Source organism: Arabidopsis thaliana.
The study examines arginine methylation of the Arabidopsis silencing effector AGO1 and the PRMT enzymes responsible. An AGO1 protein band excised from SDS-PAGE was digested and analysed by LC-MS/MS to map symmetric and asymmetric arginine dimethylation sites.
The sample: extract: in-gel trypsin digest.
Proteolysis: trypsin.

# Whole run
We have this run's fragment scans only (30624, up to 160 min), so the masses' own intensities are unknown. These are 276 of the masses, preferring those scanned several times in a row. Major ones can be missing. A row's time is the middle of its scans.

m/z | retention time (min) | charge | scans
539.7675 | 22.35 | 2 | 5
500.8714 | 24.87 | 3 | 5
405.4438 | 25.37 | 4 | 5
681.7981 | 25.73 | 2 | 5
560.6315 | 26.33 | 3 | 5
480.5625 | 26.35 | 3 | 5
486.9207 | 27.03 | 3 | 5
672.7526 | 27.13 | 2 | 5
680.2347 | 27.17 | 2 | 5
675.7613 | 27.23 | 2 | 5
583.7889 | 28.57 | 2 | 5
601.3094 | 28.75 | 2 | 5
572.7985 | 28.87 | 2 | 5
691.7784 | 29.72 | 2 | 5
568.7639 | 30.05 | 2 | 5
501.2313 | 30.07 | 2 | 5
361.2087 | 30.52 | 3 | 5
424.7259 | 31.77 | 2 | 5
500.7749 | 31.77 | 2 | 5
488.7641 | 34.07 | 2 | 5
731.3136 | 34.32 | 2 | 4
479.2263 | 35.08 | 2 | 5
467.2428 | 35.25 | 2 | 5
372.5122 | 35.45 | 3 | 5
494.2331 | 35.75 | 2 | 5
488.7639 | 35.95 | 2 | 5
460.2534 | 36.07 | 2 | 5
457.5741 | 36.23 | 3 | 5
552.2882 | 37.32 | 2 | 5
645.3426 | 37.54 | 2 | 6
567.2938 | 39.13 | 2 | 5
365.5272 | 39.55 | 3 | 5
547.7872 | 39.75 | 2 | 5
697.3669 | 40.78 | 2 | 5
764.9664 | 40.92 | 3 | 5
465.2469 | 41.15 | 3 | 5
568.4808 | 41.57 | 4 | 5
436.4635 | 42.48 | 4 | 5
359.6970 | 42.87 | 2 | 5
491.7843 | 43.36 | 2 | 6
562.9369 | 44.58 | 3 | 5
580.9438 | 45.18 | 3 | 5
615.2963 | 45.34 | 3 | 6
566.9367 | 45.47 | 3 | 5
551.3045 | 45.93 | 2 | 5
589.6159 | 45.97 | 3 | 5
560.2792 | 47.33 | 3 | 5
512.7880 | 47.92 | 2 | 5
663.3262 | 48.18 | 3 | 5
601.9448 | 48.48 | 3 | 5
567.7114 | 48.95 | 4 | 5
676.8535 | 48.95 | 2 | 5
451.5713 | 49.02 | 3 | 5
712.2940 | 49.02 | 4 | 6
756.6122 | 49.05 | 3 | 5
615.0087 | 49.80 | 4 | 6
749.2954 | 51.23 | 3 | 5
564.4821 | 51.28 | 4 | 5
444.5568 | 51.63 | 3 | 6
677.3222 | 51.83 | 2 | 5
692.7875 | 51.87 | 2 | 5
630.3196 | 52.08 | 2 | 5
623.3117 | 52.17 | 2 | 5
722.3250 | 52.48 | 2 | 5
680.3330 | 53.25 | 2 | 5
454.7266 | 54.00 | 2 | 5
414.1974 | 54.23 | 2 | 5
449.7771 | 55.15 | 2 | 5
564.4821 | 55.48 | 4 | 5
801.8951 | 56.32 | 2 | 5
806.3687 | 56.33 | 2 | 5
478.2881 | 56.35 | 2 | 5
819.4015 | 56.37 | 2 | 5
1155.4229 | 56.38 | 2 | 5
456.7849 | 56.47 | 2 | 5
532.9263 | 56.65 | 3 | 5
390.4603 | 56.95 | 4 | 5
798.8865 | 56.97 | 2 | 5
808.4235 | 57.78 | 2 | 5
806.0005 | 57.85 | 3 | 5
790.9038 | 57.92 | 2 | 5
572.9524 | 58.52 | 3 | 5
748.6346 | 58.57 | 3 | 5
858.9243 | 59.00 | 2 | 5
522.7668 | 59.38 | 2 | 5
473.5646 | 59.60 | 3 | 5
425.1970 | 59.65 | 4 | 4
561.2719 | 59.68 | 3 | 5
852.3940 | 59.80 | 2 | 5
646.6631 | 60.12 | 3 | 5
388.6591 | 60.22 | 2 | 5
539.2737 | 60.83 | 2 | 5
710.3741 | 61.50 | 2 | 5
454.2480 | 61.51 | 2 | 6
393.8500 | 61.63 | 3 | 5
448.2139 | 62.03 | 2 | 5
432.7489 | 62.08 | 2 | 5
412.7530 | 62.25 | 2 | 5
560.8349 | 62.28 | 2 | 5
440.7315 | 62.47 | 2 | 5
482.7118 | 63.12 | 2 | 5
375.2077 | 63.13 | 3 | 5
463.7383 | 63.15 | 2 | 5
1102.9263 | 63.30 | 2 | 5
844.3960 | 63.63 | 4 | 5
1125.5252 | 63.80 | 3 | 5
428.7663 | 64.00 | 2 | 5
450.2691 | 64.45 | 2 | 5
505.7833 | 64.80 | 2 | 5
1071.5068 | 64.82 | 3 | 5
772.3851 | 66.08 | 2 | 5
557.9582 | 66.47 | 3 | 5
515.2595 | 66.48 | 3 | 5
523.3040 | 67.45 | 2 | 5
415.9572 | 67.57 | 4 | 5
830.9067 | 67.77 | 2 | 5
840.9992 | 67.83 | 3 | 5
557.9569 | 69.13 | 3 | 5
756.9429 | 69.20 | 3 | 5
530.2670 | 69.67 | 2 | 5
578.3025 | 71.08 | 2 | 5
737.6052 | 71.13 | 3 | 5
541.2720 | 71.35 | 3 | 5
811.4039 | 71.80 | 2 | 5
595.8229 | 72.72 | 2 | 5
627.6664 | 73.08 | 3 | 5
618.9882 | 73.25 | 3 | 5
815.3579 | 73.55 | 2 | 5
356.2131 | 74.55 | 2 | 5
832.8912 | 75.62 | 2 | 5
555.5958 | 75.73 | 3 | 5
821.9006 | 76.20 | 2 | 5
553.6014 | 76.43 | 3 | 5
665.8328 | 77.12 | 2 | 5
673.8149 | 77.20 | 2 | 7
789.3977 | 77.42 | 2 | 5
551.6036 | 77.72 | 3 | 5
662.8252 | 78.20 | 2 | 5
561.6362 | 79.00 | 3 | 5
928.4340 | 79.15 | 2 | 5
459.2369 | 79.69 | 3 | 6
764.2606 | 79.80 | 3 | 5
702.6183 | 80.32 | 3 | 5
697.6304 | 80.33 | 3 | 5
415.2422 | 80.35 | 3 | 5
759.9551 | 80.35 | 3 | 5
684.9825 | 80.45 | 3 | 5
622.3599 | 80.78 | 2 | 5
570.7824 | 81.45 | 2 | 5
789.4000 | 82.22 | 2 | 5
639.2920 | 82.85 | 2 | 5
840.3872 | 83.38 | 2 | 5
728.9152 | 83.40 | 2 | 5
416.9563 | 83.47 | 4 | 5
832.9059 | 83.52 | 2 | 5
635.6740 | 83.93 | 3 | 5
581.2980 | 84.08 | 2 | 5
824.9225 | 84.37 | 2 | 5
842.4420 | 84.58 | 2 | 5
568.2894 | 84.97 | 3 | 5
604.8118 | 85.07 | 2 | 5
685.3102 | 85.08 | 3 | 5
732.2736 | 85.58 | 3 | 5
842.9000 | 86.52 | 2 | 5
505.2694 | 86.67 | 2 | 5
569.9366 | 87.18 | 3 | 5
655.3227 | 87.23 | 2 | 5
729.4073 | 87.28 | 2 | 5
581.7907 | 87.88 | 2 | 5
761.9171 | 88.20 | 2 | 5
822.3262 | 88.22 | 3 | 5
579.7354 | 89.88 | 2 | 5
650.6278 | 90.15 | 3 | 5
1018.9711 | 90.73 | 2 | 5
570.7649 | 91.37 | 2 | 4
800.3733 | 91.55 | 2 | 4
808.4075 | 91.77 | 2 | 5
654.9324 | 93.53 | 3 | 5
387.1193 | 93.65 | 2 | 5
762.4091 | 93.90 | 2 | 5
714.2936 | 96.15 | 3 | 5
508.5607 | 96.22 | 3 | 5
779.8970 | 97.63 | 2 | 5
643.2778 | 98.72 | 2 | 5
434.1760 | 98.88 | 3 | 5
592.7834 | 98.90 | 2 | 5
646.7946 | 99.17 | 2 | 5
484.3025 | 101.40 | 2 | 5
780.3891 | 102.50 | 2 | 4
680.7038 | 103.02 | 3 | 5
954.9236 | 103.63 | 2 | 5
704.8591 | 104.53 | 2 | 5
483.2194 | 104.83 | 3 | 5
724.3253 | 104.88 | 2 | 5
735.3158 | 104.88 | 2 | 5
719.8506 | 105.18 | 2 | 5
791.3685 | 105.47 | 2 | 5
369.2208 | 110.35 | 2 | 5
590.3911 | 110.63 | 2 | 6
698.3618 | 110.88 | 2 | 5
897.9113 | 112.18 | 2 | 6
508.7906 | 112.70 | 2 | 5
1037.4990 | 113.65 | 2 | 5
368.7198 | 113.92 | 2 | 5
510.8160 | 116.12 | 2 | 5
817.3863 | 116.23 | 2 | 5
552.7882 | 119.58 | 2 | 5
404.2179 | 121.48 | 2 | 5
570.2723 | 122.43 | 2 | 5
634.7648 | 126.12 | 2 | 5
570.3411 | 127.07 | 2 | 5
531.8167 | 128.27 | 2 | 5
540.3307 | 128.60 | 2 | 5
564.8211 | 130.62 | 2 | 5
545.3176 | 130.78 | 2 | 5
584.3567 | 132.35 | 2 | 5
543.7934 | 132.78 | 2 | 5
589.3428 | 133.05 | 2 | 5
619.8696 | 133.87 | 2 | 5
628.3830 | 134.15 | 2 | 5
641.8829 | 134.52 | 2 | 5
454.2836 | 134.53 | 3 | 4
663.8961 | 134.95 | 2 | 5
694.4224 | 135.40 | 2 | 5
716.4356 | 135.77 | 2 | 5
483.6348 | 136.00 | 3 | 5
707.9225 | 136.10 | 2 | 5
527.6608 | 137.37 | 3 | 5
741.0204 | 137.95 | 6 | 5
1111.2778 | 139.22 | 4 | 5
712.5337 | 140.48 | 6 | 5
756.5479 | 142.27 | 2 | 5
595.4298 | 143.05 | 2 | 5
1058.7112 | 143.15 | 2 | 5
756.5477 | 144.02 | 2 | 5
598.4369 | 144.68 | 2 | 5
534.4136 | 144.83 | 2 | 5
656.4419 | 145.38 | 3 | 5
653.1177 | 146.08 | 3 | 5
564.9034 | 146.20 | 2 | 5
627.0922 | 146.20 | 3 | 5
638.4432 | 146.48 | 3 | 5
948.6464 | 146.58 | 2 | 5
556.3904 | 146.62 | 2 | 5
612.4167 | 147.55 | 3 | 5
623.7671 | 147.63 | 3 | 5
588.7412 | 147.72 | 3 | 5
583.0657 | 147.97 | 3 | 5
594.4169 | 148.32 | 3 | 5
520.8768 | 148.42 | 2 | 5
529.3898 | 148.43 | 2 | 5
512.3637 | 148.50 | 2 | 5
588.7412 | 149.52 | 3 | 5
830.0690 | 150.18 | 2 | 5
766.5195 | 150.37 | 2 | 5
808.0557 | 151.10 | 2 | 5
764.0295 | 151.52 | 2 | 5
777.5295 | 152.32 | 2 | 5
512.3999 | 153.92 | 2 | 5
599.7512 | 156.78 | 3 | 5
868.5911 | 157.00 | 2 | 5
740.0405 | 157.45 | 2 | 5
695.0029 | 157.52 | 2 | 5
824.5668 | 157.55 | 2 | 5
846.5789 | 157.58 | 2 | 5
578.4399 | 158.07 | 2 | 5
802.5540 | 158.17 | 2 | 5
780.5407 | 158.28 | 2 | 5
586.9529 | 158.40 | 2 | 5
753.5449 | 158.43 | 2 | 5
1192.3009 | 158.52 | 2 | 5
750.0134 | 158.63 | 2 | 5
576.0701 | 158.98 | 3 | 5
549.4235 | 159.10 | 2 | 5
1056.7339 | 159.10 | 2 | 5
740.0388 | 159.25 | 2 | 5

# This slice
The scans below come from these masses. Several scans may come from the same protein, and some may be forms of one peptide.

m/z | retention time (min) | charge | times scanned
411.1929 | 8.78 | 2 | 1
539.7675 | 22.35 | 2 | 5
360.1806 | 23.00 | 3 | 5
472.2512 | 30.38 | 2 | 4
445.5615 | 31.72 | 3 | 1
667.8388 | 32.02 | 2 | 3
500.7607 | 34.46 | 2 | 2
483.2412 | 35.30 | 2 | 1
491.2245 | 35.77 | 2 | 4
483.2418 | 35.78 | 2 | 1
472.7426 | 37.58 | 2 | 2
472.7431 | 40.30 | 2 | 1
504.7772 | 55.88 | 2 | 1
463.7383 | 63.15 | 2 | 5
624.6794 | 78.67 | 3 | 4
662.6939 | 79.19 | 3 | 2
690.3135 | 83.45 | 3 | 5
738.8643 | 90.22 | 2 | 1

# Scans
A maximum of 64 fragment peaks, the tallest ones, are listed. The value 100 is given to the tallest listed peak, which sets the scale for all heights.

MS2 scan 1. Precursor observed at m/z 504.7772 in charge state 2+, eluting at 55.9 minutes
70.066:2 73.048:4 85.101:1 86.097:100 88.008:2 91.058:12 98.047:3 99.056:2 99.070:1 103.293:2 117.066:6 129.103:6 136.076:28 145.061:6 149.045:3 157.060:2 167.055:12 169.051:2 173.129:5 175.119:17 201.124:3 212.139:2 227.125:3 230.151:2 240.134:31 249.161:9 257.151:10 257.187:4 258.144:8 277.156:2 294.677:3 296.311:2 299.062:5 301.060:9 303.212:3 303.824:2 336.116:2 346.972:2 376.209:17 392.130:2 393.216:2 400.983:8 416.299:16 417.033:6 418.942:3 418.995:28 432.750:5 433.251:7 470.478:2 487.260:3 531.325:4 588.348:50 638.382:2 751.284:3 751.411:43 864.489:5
Fragment ions: 175.12 is y1 +R, 303.21 is y2 +K, 416.30 is y3 +L, 531.33 is y4 +D, 588.35 is y5 +G, 294.68 is y5^2, 751.41 is y6 +Y, 376.21 is y6^2, 864.49 is y7 +L, 432.75 is y7^2, 145.06 is b2 +GS, 258.14 is b3 +L, 240.13 is b3-18, 117.07 is a2, 230.15 is a3, 173.13 is int. SL-28, 201.12 is int. SL, 249.16 is int. LY-28, 277.16 is int. LY, 86.10 is L/I immonium, 136.08 is Y immonium
Peptide matches: {"GSLYGDLKR": "almost certain, 99%"}
Protein: Protein argonaute 1 (AGO1, O04379) (or a close relative)

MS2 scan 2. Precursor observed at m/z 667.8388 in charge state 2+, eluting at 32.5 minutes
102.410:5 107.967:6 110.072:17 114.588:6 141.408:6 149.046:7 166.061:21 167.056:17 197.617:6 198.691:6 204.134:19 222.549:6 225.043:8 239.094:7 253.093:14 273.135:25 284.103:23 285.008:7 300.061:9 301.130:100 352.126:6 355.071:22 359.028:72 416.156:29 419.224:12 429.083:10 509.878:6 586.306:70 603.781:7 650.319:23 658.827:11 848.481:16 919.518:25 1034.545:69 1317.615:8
Fragment ions: 204.13 is y2 +GK, 419.22 is y4 +SQ, 848.48 is y8, 919.52 is y9 +A, 1034.55 is y10 +D, 586.31 is y11^2 +H, 301.13 is b2 +YH, 416.16 is b3 +D, 273.14 is a2, 658.83 is p-18^2, 253.09 is int. HD, 110.07 is H immonium
Peptide matches: {"YHDATSKLSQGK": "almost certain, 99%"}
Protein: Protein argonaute 1 (AGO1, O04379)

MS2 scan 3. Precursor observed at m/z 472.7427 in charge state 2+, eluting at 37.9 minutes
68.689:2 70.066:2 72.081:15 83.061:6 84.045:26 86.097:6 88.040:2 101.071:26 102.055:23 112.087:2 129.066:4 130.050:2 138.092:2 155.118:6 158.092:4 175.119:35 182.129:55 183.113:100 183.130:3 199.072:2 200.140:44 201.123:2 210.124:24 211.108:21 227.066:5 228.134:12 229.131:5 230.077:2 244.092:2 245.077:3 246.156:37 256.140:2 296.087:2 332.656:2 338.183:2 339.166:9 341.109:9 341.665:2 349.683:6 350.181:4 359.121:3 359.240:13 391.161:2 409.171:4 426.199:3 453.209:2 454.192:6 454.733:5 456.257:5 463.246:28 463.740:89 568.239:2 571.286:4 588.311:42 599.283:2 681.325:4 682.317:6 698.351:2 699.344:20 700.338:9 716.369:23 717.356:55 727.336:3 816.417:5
Fragment ions: 175.12 is y1 +R, 246.16 is y2 +A, 359.24 is y3 +L, 588.31 is y5 +DN, 717.36 is y6 +Q[Deamidated], 816.42 is y7 +V, 228.13 is b2 +QV, 158.09 is y1-17, 229.13 is y2-17, 456.26 is y4-17, 571.29 is y5-17, 210.12 is b2-18, 211.11 is b2-17, 339.17 is b3-18, 454.19 is b4-18, 568.24 is b5-18, 681.33 is b6-18, 101.07 is a1, 200.14 is a2, 463.74 is p-18^2, 230.08 is int. DN, 245.08 is int. Q[Deamidated]D, 359.12 is int. Q[Deamidated]DN, 72.08 is V immonium, 84.05 is Q-17 immonium, 86.10 is L/I immonium, 88.04 is D immonium, 112.09 is R-17 immonium
Peptide matches: {"QVQ[Deamidated]DNLAR": "highly likely, 90%", "QVQDN[Deamidated]LAR": "less likely, 10%"}
Protein: Protein argonaute 1 (AGO1, O04379)

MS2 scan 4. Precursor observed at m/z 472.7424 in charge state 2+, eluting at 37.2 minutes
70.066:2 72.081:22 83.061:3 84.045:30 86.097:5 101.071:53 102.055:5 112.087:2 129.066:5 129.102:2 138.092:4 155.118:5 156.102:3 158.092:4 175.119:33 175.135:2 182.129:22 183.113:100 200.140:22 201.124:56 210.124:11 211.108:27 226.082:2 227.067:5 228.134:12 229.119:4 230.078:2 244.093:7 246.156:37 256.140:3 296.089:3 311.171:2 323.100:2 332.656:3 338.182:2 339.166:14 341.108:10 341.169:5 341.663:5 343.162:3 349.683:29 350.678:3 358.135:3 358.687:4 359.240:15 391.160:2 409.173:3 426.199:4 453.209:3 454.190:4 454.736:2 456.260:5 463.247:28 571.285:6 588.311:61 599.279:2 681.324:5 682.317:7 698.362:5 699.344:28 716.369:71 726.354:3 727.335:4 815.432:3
Fragment ions: 175.12 is y1 +R, 246.16 is y2 +A, 359.24 is y3 +L, 588.31 is y5 +DN, 716.37 is y6 +Q, 358.69 is y6^2, 815.43 is y7 +V, 228.13 is b2 +QV, 158.09 is y1-17, 456.26 is y4-17, 571.29 is y5-17, 698.36 is y6-18, 699.34 is y6-17, 349.68 is y6-18^2, 210.12 is b2-18, 211.11 is b2-17, 338.18 is b3-18, 339.17 is b3-17, 453.21 is b4-18, 454.19 is b4-17, 681.32 is b6-17, 101.07 is a1, 200.14 is a2, 463.25 is p-18^2, 230.08 is int. DN, 244.09 is int. QD, 343.16 is int. VQD, 358.14 is int. QDN, 72.08 is V immonium, 84.05 is Q-17 immonium, 86.10 is L/I immonium, 112.09 is R-17 immonium
Peptide matches: {"QVQDNLAR picked at isotope +1": "highly likely, 85%"}
Protein: Protein argonaute 1 (AGO1, O04379)

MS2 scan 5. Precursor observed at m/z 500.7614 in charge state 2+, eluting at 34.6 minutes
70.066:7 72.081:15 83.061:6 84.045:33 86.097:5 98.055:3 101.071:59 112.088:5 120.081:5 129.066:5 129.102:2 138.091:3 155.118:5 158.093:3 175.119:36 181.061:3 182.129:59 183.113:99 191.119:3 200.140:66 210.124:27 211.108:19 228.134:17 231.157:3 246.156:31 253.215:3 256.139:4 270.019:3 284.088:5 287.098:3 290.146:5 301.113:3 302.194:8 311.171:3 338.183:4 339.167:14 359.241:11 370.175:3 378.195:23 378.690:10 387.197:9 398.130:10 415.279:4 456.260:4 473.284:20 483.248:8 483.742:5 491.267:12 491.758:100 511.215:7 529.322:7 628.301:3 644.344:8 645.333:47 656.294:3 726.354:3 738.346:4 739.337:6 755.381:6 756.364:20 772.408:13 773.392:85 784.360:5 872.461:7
Against scan 3, this peptide measures about 56.04 Da heavier. The peaks in common include that scan's b2, y1, y2 and y3. Moved by the same mass: that scan's y6 to 773.39, y7 to 872.46.
Fragment ions: 175.12 is y1 +R, 246.16 is y2 +A, 359.24 is y3 +L, 473.28 is y4 +N, 645.33 is y5 +D[Carbamidomethyl], 773.39 is y6 +Q, 387.20 is y6^2, 872.46 is y7 +V, 228.13 is b2 +QV, 158.09 is y1-17, 456.26 is y4-17, 628.30 is y5-17, 756.36 is y6-17, 378.20 is y6-18^2, 378.69 is y6-17^2, 210.12 is b2-18, 211.11 is b2-17, 338.18 is b3-18, 339.17 is b3-17, 511.22 is b4-17, 738.35 is b6-17, 101.07 is a1, 200.14 is a2, 491.76 is p-18^2, 287.10 is int. D[Carbamidomethyl]N, 301.11 is int. QD[Carbamidomethyl], 72.08 is V immonium, 84.05 is Q-17 immonium, 86.10 is L/I immonium, 112.09 is R-17 immonium
Peptide matches: {"QVQD[Carbamidomethyl]NLAR": "highly likely, 90%"}
Protein: Protein argonaute 1 (AGO1, O04379)

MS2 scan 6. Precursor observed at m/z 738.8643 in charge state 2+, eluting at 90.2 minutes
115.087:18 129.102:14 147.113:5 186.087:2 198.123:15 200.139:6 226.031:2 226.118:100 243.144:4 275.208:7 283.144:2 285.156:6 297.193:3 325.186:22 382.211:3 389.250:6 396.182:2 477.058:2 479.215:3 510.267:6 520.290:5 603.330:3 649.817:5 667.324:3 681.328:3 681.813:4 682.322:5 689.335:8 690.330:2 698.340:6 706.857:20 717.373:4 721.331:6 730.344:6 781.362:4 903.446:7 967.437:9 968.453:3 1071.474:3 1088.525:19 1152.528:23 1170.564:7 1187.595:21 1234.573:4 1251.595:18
Fragment ions: 147.11 is y1 +K, 275.21 is y2 +K, 389.25 is y3 +N, 520.29 is y4 +M, 667.32 is y5 +M[Oxidation], 781.36 is y6 +N, 1152.53 is y9 +GQW, 1251.60 is y10 +V, 690.33 is y11^2 +Q, 226.12 is b2 +PQ, 325.19 is b3 +V, 382.21 is b4 +G, 510.27 is b5 +Q, 129.10 is y1-18, 603.33 is y5-64, 717.37 is y6-64, 903.45 is y7-64, 1088.53 is y9-64, 1187.60 is y10-64, 1234.57 is y10-17, 681.81 is y11-17^2, 198.12 is a2, 297.19 is a3, 706.86 is p-64^2, 730.34 is p-17^2, 186.09 is int. GQ, 243.14 is int. NK, 285.16 is int. QVG
Peptide matches: {"PQVGQWNM[Oxidation]MNKK": "highly likely, 90%"}
Protein: Protein argonaute 1 (AGO1, O04379) (or a close relative)

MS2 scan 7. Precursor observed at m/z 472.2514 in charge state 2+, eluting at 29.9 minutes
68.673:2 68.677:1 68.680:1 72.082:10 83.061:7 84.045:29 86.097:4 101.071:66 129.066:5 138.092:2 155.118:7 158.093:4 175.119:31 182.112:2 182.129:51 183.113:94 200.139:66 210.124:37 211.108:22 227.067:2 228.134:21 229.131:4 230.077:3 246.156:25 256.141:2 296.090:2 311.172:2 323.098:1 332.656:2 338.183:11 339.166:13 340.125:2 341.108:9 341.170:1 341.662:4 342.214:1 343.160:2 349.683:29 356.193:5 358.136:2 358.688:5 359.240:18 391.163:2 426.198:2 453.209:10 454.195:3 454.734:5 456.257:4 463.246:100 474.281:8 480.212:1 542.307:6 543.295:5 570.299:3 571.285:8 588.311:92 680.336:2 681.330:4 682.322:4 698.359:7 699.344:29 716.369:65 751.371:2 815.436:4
Compared with scan 5, the neutral mass is about 57.02 Da lighter. Recurring here: that scan's b2, y1, y2 and y3. Moved by the same mass, divided by the ion's charge: that scan's y5 to 588.31, y6 to 716.37, y6^2 to 358.69, y7 to 815.44.
Fragment ions: 175.12 is y1 +R, 246.16 is y2 +A, 359.24 is y3 +L, 588.31 is y5 +DN, 716.37 is y6 +Q, 358.69 is y6^2, 815.44 is y7 +V, 228.13 is b2 +QV, 356.19 is b3 +Q, 158.09 is y1-17, 229.13 is y2-17, 342.21 is y3-17, 456.26 is y4-17, 570.30 is y5-18, 571.29 is y5-17, 699.34 is y6-17, 349.68 is y6-18^2, 210.12 is b2-18, 211.11 is b2-17, 338.18 is b3-18, 339.17 is b3-17, 453.21 is b4-18, 454.20 is b4-17, 680.34 is b6-18, 751.37 is b7-18, 101.07 is a1, 200.14 is a2, 463.25 is p-18^2, 230.08 is int. DN, 343.16 is int. VQD, 358.14 is int. QDN, 72.08 is V immonium, 84.05 is Q-17 immonium, 86.10 is L/I immonium
Peptide matches: {"QVQDNLAR": "almost certain, 99%"}
Protein: Protein argonaute 1 (AGO1, O04379)

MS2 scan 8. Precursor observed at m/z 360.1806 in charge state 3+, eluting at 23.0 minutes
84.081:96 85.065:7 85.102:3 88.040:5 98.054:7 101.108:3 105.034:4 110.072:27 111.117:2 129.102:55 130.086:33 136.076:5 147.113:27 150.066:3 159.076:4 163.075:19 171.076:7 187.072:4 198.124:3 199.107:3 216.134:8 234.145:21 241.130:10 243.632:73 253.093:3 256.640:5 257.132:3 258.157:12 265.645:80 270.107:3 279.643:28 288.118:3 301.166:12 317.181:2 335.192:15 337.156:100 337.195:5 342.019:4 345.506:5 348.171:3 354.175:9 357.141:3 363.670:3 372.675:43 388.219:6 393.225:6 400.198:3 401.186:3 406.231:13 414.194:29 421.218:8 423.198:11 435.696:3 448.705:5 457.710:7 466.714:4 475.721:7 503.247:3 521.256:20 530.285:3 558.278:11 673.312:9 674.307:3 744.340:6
Fragment ions: 147.11 is y1 +K, 234.15 is y2 +S, 335.19 is y3 +T, 406.23 is y4 +A, 521.26 is y5 +D, 258.16 is b2 +TR, 421.22 is b3 +Y, 558.28 is b4 +H, 279.64 is b4^2, 337.16 is b5^2 +D, 744.34 is b6 +A, 372.68 is b6^2, 423.20 is b7^2 +T, 466.71 is b8^2 +S, 129.10 is y1-18, 130.09 is y1-17, 216.13 is y2-18, 317.18 is y3-18, 388.22 is y4-18, 503.25 is y5-18, 241.13 is b2-17, 363.67 is b6-18^2, 414.19 is b7-18^2, 457.71 is b8-18^2, 393.23 is a3, 530.29 is a4, 354.18 is p-18^3, 159.08 is int. DA-28, 187.07 is int. DA, 253.09 is int. HD, 270.11 is int. DAT-18, 288.12 is int. DAT, 84.08 is K-17 immonium, 88.04 is D immonium, 101.11 is K immonium, 110.07 is H immonium, 136.08 is Y immonium
Peptide matches: {"TRYHDATSK": "almost certain, 99%"}
Protein: Protein argonaute 1 (AGO1, O04379)

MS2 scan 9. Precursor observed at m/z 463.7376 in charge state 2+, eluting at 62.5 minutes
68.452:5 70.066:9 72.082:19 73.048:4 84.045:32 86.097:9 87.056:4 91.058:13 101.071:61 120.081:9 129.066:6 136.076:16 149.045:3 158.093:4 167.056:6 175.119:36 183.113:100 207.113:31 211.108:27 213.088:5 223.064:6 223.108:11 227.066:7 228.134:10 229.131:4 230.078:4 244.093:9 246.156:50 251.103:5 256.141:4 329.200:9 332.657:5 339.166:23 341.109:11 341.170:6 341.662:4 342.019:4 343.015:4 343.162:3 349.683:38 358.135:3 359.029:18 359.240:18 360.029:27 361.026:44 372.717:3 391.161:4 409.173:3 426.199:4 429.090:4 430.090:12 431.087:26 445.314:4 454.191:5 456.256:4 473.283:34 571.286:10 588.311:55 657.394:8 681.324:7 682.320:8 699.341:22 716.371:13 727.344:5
Compared with scan 7, this peptide measures about 17.03 Da lighter. Shared peaks include scan 7's y1, y2, y3, y5 and y6. Shifted by that mass: scan 7's b2 to 211.11, b3 to 339.17.
Fragment ions: 175.12 is y1 +R, 246.16 is y2 +A, 359.24 is y3 +L, 473.28 is y4 +N, 588.31 is y5 +D, 716.37 is y6 +Q, 211.11 is b2 +[Gln->pyro-Glu]-QV, 339.17 is b3 +Q, 454.19 is b4 +D, 681.32 is b6 +NL, 158.09 is y1-17, 229.13 is y2-17, 456.26 is y4-17, 571.29 is y5-17, 699.34 is y6-17, 349.68 is y6-18^2, 84.05 is a1, 183.11 is a2, 426.20 is a4, 228.13 is int. VQ, 230.08 is int. DN, 244.09 is int. QD, 343.16 is int. VQD, 358.14 is int. QDN, 72.08 is V immonium, 86.10 is L/I immonium, 87.06 is N immonium, 101.07 is Q immonium
Peptide matches: {"[Gln->pyro-Glu]-QVQDNLAR": "almost certain, 99%"}
Protein: Protein argonaute 1 (AGO1, O04379)

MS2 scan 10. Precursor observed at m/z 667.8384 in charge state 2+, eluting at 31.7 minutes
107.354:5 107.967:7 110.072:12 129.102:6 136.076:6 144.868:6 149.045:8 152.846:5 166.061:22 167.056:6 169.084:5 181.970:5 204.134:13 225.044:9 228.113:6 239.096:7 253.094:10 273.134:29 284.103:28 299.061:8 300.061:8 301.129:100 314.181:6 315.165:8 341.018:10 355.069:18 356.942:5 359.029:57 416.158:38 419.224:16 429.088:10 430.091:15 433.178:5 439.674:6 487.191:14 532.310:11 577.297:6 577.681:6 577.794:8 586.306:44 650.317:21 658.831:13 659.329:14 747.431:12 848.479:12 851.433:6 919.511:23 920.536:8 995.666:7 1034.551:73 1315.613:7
Same precursor as scan 2. The peaks in common include that scan's b2, b3, y2, y4, y8, y9, y10 and y11^2.
Fragment ions: 204.13 is y2 +GK, 419.22 is y4 +SQ, 532.31 is y5 +L, 747.43 is y7 +SK, 848.48 is y8 +T, 919.51 is y9 +A, 1034.55 is y10 +D, 586.31 is y11^2 +H, 301.13 is b2 +YH, 416.16 is b3 +D, 487.19 is b4 +A, 129.10 is y1-18, 314.18 is y3-18, 315.17 is y3-17, 577.30 is y11-18^2, 577.79 is y11-17^2, 273.13 is a2, 658.83 is p-18^2, 659.33 is p-17^2, 253.09 is int. HD, 110.07 is H immonium, 136.08 is Y immonium
Peptide matches: {"YHDATSKLSQGK": "almost certain, 99%"}
Protein: Protein argonaute 1 (AGO1, O04379)

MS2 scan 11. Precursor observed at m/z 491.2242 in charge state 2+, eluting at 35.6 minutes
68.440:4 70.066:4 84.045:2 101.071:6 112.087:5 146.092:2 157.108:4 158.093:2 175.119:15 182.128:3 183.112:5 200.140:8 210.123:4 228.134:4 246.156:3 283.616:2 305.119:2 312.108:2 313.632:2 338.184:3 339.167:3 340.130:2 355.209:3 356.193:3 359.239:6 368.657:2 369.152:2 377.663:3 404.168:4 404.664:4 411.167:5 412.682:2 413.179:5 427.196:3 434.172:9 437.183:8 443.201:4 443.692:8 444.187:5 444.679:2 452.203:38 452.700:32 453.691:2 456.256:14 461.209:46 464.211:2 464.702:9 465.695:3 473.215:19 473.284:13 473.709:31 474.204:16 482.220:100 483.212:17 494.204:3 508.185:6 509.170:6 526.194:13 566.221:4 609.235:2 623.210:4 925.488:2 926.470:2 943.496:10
Relative to scan 5, the neutral mass is about 19.07 Da lighter. The peaks in common include scan 5's b2, y1, y2, y3 and y4. Moved by the same mass, divided by the ion's charge: scan 5's y6^2 to 377.66.
Fragment ions: 175.12 is y1 +R, 246.16 is y2 +A, 359.24 is y3 +L, 473.28 is y4 +N, 313.63 is y5^2 +D[Cation:Ca], 377.66 is y6^2 +Q, 427.20 is y7^2 +V, 228.13 is b2 +QV, 356.19 is b3 +Q, 509.17 is b4 +D[Cation:Ca], 623.21 is b5 +N, 157.11 is y1-18, 158.09 is y1-17, 456.26 is y4-17, 609.24 is y5-17, 305.12 is y5-17^2, 368.66 is y6-18^2, 369.15 is y6-17^2, 210.12 is b2-18, 338.18 is b3-18, 339.17 is b3-17, 101.07 is a1, 200.14 is a2, 482.22 is p-18^2, 84.05 is Q-17 immonium, 112.09 is R-17 immonium
Peptide matches: {"QVQDNLAR with a calcium ion in place of two protons (+37.947 Da) (unlocalised)": "highly likely, 90%"}
Protein: Protein argonaute 1 (AGO1, O04379)

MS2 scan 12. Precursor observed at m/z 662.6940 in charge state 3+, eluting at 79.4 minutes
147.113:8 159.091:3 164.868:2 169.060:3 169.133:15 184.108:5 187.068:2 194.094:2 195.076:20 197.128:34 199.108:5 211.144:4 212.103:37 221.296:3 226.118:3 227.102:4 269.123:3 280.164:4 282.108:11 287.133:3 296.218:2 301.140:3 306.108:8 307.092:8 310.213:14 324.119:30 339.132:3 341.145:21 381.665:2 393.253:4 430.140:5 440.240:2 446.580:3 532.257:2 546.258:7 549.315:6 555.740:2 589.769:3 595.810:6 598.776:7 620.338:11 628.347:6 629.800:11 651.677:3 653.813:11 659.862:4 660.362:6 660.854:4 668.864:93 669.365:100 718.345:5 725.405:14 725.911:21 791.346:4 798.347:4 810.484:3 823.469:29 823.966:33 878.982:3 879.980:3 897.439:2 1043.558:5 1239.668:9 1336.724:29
Fragment ions: 147.11 is y1 +K, 1239.67 is y11, 620.34 is y11^2, 1336.72 is y12 +P, 668.86 is y12^2, 725.41 is y13^2 +L, 823.47 is y15^2 +PV, 549.32 is y15^3, 212.10 is b2 +NP, 341.15 is b3 +E, 659.86 is y12-18^2, 878.98 is y16-18^2, 194.09 is b2-18, 195.08 is b2-17, 324.12 is b3-17, 669.37 is b13-17^2, 184.11 is a2, 169.13 is int. PV-28, 197.13 is int. PV, 199.11 is int. PE-28, 211.14 is int. LP, 227.10 is int. PE, 310.21 is int. PVL, 660.36 is y12-18^2 13C, 725.91 is y13^2 13C, 823.97 is y15^2 13C
Peptide matches: {"NPEPVLPPVSARPEQVEK": "highly likely, 90%"}
Protein: Protein argonaute 1 (AGO1, O04379)

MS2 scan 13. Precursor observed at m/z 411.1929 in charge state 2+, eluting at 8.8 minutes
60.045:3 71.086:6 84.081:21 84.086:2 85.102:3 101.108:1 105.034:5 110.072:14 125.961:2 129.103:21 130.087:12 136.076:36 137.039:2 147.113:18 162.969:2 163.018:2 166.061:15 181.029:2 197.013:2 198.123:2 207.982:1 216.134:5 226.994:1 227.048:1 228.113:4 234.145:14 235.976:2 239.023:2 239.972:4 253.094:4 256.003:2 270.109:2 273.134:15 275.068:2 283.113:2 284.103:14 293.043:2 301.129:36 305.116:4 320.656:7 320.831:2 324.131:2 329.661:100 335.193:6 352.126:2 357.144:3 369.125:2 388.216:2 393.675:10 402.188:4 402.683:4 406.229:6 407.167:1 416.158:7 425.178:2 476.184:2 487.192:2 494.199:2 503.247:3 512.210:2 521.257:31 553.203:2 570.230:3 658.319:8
Against scan 8, this peptide measures about 257.15 Da lighter. Recurring here: that scan's y1, y2, y3, y4 and y5. Moved by the same mass: scan 8's b4 to 301.13 (b2 here), b6 to 487.19 (b4 here).
Fragment ions: 147.11 is y1 +K, 234.15 is y2 +S, 335.19 is y3 +T, 406.23 is y4 +A, 521.26 is y5 +D, 658.32 is y6 +H, 329.66 is y6^2, 301.13 is b2 +YH, 416.16 is b3 +D, 487.19 is b4 +A, 129.10 is y1-18, 130.09 is y1-17, 216.13 is y2-18, 388.22 is y4-18, 503.25 is y5-18, 320.66 is y6-18^2, 570.23 is b5-18, 273.13 is a2, 402.19 is p-18^2, 402.68 is p-17^2, 253.09 is int. HD, 324.13 is int. HDA, 425.18 is int. HDAT, 60.05 is S immonium, 84.08 is K-17 immonium, 101.11 is K immonium, 110.07 is H immonium, 136.08 is Y immonium
Peptide matches: {"YHDATSK": "almost certain, 99%"}
Protein: Protein argonaute 1 (AGO1, O04379)

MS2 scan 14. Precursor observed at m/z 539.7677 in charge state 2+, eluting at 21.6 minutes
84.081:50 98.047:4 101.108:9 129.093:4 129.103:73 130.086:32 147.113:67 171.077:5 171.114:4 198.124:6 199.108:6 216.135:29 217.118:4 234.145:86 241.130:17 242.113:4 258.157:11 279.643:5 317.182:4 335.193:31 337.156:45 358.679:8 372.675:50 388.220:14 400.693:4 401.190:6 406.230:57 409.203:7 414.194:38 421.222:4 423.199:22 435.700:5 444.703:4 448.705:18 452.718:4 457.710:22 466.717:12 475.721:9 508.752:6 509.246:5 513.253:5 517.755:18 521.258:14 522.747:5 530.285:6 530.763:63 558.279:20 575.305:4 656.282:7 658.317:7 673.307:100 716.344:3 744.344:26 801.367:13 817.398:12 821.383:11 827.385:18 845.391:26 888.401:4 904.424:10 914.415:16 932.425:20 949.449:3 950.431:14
The same neutral mass as scan 8, in a different charge state. Recurring here: scan 8's b6^2, b7^2, b8^2, y1, y2, y3, y4 and y5.
Fragment ions: 147.11 is y1 +K, 234.15 is y2 +S, 335.19 is y3 +T, 406.23 is y4 +A, 521.26 is y5 +D, 658.32 is y6 +H, 821.38 is y7 +Y, 258.16 is b2 +TR, 421.22 is b3 +Y, 558.28 is b4 +H, 279.64 is b4^2, 673.31 is b5 +D, 337.16 is b5^2, 744.34 is b6 +A, 372.68 is b6^2, 845.39 is b7 +T, 423.20 is b7^2, 932.43 is b8 +S, 466.72 is b8^2, 129.10 is y1-18, 130.09 is y1-17, 216.14 is y2-18, 217.12 is y2-17, 317.18 is y3-18, 388.22 is y4-18, 241.13 is b2-17, 656.28 is b5-17, 827.39 is b7-18, 414.19 is b7-18^2, 914.42 is b8-18, 457.71 is b8-18^2, 530.29 is a4, 716.34 is a6, 817.40 is a7, 904.42 is a8, 530.76 is p-18^2, 84.08 is K-17 immonium, 101.11 is K immonium
Peptide matches: {"TRYHDATSK": "almost certain, 99%"}
Protein: Protein argonaute 1 (AGO1, O04379)

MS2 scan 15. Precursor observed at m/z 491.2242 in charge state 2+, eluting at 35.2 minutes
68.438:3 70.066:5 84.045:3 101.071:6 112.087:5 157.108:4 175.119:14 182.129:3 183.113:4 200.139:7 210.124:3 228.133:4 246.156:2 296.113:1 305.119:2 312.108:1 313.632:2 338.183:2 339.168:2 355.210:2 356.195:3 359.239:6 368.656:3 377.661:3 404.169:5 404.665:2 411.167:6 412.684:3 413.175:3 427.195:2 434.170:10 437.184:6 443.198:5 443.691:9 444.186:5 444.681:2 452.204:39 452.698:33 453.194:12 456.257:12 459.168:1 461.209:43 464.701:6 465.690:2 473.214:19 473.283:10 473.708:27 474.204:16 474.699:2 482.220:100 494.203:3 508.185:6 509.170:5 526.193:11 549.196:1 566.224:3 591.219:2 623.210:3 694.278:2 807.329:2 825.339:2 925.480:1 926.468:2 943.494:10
The same precursor as scan 11 and at about the same time. Shared peaks include that scan's b5, y1, y2, y3, y4, y5^2, y6^2 and y7^2.
Fragment ions: 175.12 is y1 +R, 246.16 is y2 +A, 359.24 is y3 +L, 473.28 is y4 +N, 313.63 is y5^2 +D[Cation:Ca], 377.66 is y6^2 +Q, 427.20 is y7^2 +V, 228.13 is b2 +QV, 356.20 is b3 +Q, 509.17 is b4 +D[Cation:Ca], 623.21 is b5 +N, 807.33 is b7 +LA, 157.11 is y1-18, 456.26 is y4-17, 305.12 is y5-17^2, 368.66 is y6-18^2, 210.12 is b2-18, 338.18 is b3-18, 339.17 is b3-17, 101.07 is a1, 200.14 is a2, 482.22 is p-18^2, 84.05 is Q-17 immonium, 112.09 is R-17 immonium
Peptide matches: {"QVQDNLAR plus a calcium ion in place of two protons (+37.947 Da), site not determined": "highly likely, 90%"}
Protein: Protein argonaute 1 (AGO1, O04379)

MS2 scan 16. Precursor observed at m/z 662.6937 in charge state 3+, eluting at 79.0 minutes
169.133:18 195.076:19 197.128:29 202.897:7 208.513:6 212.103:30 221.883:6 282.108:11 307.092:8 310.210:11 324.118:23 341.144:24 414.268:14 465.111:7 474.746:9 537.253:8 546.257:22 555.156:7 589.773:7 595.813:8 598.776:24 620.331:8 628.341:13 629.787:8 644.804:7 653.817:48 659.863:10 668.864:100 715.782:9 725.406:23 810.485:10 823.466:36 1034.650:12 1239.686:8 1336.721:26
The same precursor as scan 12 and at about the same time. Shared peaks include scan 12's b2, b3, y11^2, y12, y12^2, y13^2 and y15^2.
Fragment ions: 620.33 is y11^2, 1336.72 is y12 +P, 668.86 is y12^2, 725.41 is y13^2 +L, 823.47 is y15^2 +PV, 212.10 is b2 +NP, 341.14 is b3 +E, 659.86 is y12-18^2, 195.08 is b2-17, 324.12 is b3-17, 169.13 is int. PV-28, 197.13 is int. PV, 310.21 is int. PVL
Peptide matches: {"NPEPVLPPVSARPEQVEK": "highly likely, 90%"}
Protein: Protein argonaute 1 (AGO1, O04379)

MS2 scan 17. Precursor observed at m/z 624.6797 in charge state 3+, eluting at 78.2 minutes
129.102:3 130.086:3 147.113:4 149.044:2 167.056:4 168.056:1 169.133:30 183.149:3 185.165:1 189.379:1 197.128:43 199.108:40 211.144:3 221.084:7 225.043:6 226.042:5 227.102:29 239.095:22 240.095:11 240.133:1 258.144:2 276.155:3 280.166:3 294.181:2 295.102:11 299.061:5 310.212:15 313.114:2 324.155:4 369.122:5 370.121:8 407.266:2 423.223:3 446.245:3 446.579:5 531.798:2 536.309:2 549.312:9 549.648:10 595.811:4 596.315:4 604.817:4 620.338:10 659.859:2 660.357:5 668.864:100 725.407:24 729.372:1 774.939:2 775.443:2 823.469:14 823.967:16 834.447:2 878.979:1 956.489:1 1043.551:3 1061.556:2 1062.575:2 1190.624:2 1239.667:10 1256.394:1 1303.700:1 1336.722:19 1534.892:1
Compared with scan 16, the neutral mass is about 114.04 Da lighter. Shared peaks include that scan's y11^2, y12, y12^2, y13^2 and y15^2. Shifted by that mass: that scan's b3 to 227.10 (b2 here).
Fragment ions: 147.11 is y1 +K, 276.16 is y2 +E, 729.37 is y6, 1043.55 is y9 +SAR, 1239.67 is y11 +PV, 620.34 is y11^2, 1336.72 is y12 +P, 668.86 is y12^2, 725.41 is y13^2 +L, 774.94 is y14^2 +V, 823.47 is y15^2 +P, 549.31 is y15^3, 227.10 is b2 +PE, 324.16 is b3 +P, 423.22 is b4 +V, 536.31 is b5 +L, 129.10 is y1-18, 130.09 is y1-17, 258.14 is y2-18, 659.86 is y12-18^2, 660.36 is y12-17^2, 878.98 is y16-18^2, 199.11 is a2, 169.13 is int. PV-28, 183.15 is int. LP-28, 197.13 is int. PV, 211.14 is int. LP, 294.18 is int. PPV, 310.21 is int. PVL, 407.27 is int. PVLP, 549.65 is y15^3 13C, 775.44 is y14^2 13C, 823.97 is y15^2 13C
Peptide matches: {"PEPVLPPVSARPEQVEK": "almost certain, 99%"}
Protein: Protein argonaute 1 (AGO1, O04379)

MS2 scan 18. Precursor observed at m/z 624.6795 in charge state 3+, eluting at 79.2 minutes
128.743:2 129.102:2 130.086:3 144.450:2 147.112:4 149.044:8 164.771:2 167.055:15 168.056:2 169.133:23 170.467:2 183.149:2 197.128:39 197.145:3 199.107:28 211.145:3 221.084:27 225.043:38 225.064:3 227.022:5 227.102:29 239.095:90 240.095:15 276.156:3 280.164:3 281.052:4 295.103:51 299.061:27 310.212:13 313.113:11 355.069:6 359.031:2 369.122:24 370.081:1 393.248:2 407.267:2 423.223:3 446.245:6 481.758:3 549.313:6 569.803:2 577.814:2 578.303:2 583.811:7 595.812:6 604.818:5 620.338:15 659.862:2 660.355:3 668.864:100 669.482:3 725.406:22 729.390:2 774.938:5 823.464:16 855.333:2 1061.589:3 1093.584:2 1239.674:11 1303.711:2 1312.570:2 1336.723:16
The same precursor as scan 17. The peaks in common include that scan's y11, y11^2, y12, y12^2, y13^2, y14^2, y15^2 and y15^3.
Fragment ions: 147.11 is y1 +K, 276.16 is y2 +E, 1239.67 is y11, 620.34 is y11^2, 1336.72 is y12 +P, 668.86 is y12^2, 725.41 is y13^2 +L, 774.94 is y14^2 +V, 823.46 is y15^2 +P, 549.31 is y15^3, 227.10 is b2 +PE, 423.22 is b4 +PV, 129.10 is y1-18, 130.09 is y1-17, 659.86 is y12-18^2, 660.36 is y12-17^2, 199.11 is a2, 310.21 is int. PVL, 407.27 is int. PVLP
Peptide matches: {"PEPVLPPVSARPEQVEK": "almost certain, 99%"}
Protein: Protein argonaute 1 (AGO1, O04379)

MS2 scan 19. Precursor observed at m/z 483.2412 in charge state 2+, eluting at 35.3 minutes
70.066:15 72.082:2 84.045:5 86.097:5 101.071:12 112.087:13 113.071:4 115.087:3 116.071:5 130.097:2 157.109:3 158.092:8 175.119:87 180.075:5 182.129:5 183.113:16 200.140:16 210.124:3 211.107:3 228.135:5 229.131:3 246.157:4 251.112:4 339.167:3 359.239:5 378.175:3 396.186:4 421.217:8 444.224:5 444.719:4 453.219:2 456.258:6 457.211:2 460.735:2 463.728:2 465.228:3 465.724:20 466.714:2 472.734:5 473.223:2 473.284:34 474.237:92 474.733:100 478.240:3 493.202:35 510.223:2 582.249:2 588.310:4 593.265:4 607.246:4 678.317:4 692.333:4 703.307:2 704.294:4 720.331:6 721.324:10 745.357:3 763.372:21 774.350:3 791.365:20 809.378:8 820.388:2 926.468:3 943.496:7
Fragment ions: no assignments
Peptide matches: no confident match

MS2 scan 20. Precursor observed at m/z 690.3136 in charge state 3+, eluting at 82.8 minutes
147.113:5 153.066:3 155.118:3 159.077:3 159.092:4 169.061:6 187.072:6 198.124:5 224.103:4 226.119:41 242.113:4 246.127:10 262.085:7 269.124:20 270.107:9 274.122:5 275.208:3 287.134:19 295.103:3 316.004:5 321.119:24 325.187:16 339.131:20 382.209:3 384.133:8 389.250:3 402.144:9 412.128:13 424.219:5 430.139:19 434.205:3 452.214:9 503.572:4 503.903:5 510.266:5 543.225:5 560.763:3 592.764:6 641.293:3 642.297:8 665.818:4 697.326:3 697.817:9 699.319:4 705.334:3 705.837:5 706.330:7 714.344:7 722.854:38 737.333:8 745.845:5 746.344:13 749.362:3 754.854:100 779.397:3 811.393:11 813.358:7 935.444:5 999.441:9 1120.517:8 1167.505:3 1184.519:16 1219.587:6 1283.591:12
Relative to scan 6, this peptide measures about 592.20 Da heavier. Shared peaks include scan 6's y1, y2 and y3.
Fragment ions: 147.11 is y1 +K, 275.21 is y2 +K, 389.25 is y3 +N, 699.32 is y5 +M[Dioxidation]M[Oxidation], 813.36 is y6 +N, 999.44 is y7 +W, 1184.52 is y9 +GQ, 592.76 is y9^2, 1283.59 is y10 +V, 642.30 is y10^2, 706.33 is y11^2 +Q, 754.85 is y12^2 +P, 811.39 is y13^2 +L, 187.07 is b2 +EG, 749.36 is y6-64, 935.44 is y7-64, 1120.52 is y9-64, 560.76 is y9-64^2, 1219.59 is y10-64, 697.82 is y11-17^2, 722.85 is y12-64^2, 746.34 is y12-17^2, 779.40 is y13-64^2, 169.06 is b2-18, 270.11 is b3-18, 430.14 is b4-18, 543.23 is b5-18, 159.08 is a2, 198.12 is int. PQ-28, 226.12 is int. PQ, 246.13 is int. C[Carbamidomethyl]L-28, 262.09 is int. TC[Carbamidomethyl], 274.12 is int. C[Carbamidomethyl]L, 325.19 is int. PQV, 382.21 is int. PQVG, 510.27 is int. PQVGQ, 159.09 is W immonium
Peptide matches: {"EGTC[Carbamidomethyl]LPQVGQWNM[Dioxidation]M[Oxidation]NKK": "highly likely, 90%"}
Protein: Protein argonaute 1 (AGO1, O04379)

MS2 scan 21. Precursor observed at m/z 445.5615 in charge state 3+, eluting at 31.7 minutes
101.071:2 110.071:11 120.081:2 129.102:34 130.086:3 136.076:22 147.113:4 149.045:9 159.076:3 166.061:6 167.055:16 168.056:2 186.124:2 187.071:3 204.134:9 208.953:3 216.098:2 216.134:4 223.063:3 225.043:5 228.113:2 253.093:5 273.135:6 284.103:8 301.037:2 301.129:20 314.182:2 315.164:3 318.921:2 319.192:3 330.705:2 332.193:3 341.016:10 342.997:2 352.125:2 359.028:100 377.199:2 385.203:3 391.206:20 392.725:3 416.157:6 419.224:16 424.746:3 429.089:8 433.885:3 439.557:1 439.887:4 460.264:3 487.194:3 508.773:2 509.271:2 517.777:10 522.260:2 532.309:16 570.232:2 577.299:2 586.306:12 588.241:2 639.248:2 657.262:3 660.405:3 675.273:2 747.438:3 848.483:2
The same neutral mass as scan 2, in a different charge state. The peaks in common include that scan's b2, b3, y2, y4, y8 and y11^2.
Fragment ions: 147.11 is y1 +K, 204.13 is y2 +G, 332.19 is y3 +Q, 419.22 is y4 +S, 532.31 is y5 +L, 660.41 is y6 +K, 330.71 is y6^2, 747.44 is y7 +S, 848.48 is y8 +T, 424.75 is y8^2, 460.26 is y9^2 +A, 517.78 is y10^2 +D, 586.31 is y11^2 +H, 391.21 is y11^3, 301.13 is b2 +YH, 416.16 is b3 +D, 487.19 is b4 +A, 588.24 is b5 +T, 675.27 is b6 +S, 129.10 is y1-18, 130.09 is y1-17, 186.12 is y2-18, 314.18 is y3-18, 315.16 is y3-17, 508.77 is y10-18^2, 577.30 is y11-18^2, 570.23 is b5-18, 657.26 is b6-18, 273.14 is a2, 439.56 is p-18^3, 439.89 is p-17^3, 101.07 is Q immonium, 110.07 is H immonium, 136.08 is Y immonium, 509.27 is y10-18^2 13C
Peptide matches: {"YHDATSKLSQGK": "almost certain, 99%"}
Protein: Protein argonaute 1 (AGO1, O04379)

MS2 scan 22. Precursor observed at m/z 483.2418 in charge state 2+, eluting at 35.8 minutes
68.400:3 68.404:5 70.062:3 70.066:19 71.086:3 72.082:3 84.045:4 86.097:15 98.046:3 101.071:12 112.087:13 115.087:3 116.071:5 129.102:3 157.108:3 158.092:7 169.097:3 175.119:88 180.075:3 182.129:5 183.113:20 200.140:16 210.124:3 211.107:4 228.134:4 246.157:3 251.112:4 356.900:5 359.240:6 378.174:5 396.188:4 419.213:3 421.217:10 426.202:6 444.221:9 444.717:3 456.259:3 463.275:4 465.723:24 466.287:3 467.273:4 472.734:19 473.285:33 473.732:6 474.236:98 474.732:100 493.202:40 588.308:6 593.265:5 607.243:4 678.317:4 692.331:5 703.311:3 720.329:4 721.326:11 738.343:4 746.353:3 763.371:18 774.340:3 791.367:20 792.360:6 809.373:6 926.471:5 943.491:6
Fragment ions: no assignments
Peptide matches: no reliable match

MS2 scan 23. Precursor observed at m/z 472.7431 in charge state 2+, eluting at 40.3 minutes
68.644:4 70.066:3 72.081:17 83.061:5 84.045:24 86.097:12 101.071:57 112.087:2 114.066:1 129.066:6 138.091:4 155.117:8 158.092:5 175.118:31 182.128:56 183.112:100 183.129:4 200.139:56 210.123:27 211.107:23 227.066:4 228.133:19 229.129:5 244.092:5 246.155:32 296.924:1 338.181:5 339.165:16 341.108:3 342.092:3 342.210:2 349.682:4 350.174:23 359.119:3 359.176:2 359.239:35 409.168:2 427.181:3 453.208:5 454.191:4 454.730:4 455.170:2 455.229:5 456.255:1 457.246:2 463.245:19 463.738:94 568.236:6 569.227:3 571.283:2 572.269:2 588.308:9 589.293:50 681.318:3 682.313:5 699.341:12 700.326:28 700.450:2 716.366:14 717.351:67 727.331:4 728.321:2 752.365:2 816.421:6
Same precursor as scan 3, but 2 min later. A modification may sit on another residue here, which would move the fragments between the two sites. The peaks in common include that scan's b2, y1, y2, y3, y6 and y7.
Fragment ions: 175.12 is y1 +R, 246.16 is y2 +A, 359.24 is y3 +L, 589.29 is y5 +DN[Deamidated], 717.35 is y6 +Q, 359.18 is y6^2, 816.42 is y7 +V, 228.13 is b2 +QV, 158.09 is y1-17, 229.13 is y2-17, 342.21 is y3-17, 456.26 is y4-18, 571.28 is y5-18, 572.27 is y5-17, 700.33 is y6-17, 350.17 is y6-18^2, 210.12 is b2-18, 211.11 is b2-17, 338.18 is b3-18, 339.17 is b3-17, 453.21 is b4-18, 454.19 is b4-17, 568.24 is b5-18, 681.32 is b6-18, 101.07 is a1, 200.14 is a2, 463.74 is p-18^2, 244.09 is int. QD, 359.12 is int. QDN[Deamidated], 72.08 is V immonium, 84.05 is Q-17 immonium, 86.10 is L/I immonium, 112.09 is R-17 immonium
Peptide matches: {"QVQDN[Deamidated]LAR": "almost certain, 99%"}
Protein: Protein argonaute 1 (AGO1, O04379)

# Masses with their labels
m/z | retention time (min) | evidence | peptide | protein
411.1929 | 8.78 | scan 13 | YHDATSK | AGO1
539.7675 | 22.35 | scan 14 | TRYHDATSK | AGO1
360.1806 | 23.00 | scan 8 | TRYHDATSK | AGO1
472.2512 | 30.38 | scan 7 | QVQDNLAR | AGO1
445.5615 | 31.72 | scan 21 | YHDATSKLSQGK | AGO1
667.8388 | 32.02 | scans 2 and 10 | YHDATSKLSQGK | AGO1
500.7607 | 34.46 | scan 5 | QVQD[Carbamidomethyl]NLAR | AGO1
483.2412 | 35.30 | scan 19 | unknown | -
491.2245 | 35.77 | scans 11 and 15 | QVQDNLAR + a calcium ion in place of two protons (+37.947 Da) (site open) | AGO1
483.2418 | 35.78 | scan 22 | unknown | -
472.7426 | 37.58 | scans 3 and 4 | QVQ[Deamidated]DNLAR (site uncertain) | AGO1
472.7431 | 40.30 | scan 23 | QVQDN[Deamidated]LAR | AGO1
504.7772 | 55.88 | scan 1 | GSLYGDLKR | AGO1 (or a close relative)
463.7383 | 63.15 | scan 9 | [Gln->pyro-Glu]-QVQDNLAR | AGO1
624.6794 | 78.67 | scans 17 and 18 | PEPVLPPVSARPEQVEK | AGO1
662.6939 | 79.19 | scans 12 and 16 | NPEPVLPPVSARPEQVEK | AGO1
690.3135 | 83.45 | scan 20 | EGTC[Carbamidomethyl]LPQVGQWNM[Dioxidation]M[Oxidation]NKK | AGO1
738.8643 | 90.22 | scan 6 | PQVGQWNM[Oxidation]MNKK | AGO1 (or a close relative)

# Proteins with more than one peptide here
- Scans 1, 2, 3, 4, 5, 6, 7, 8, 9, 10, 11, 12, 13, 14, 15, 16, 17, 18, 20, 21 and 23: 9 peptides of Protein argonaute 1 (AGO1, O04379). These scans cover residues 579-595, 613-620, 638-655, 659-672 and 686-694 of its 1048 residues. 2 of the peptides could also come from a close relative.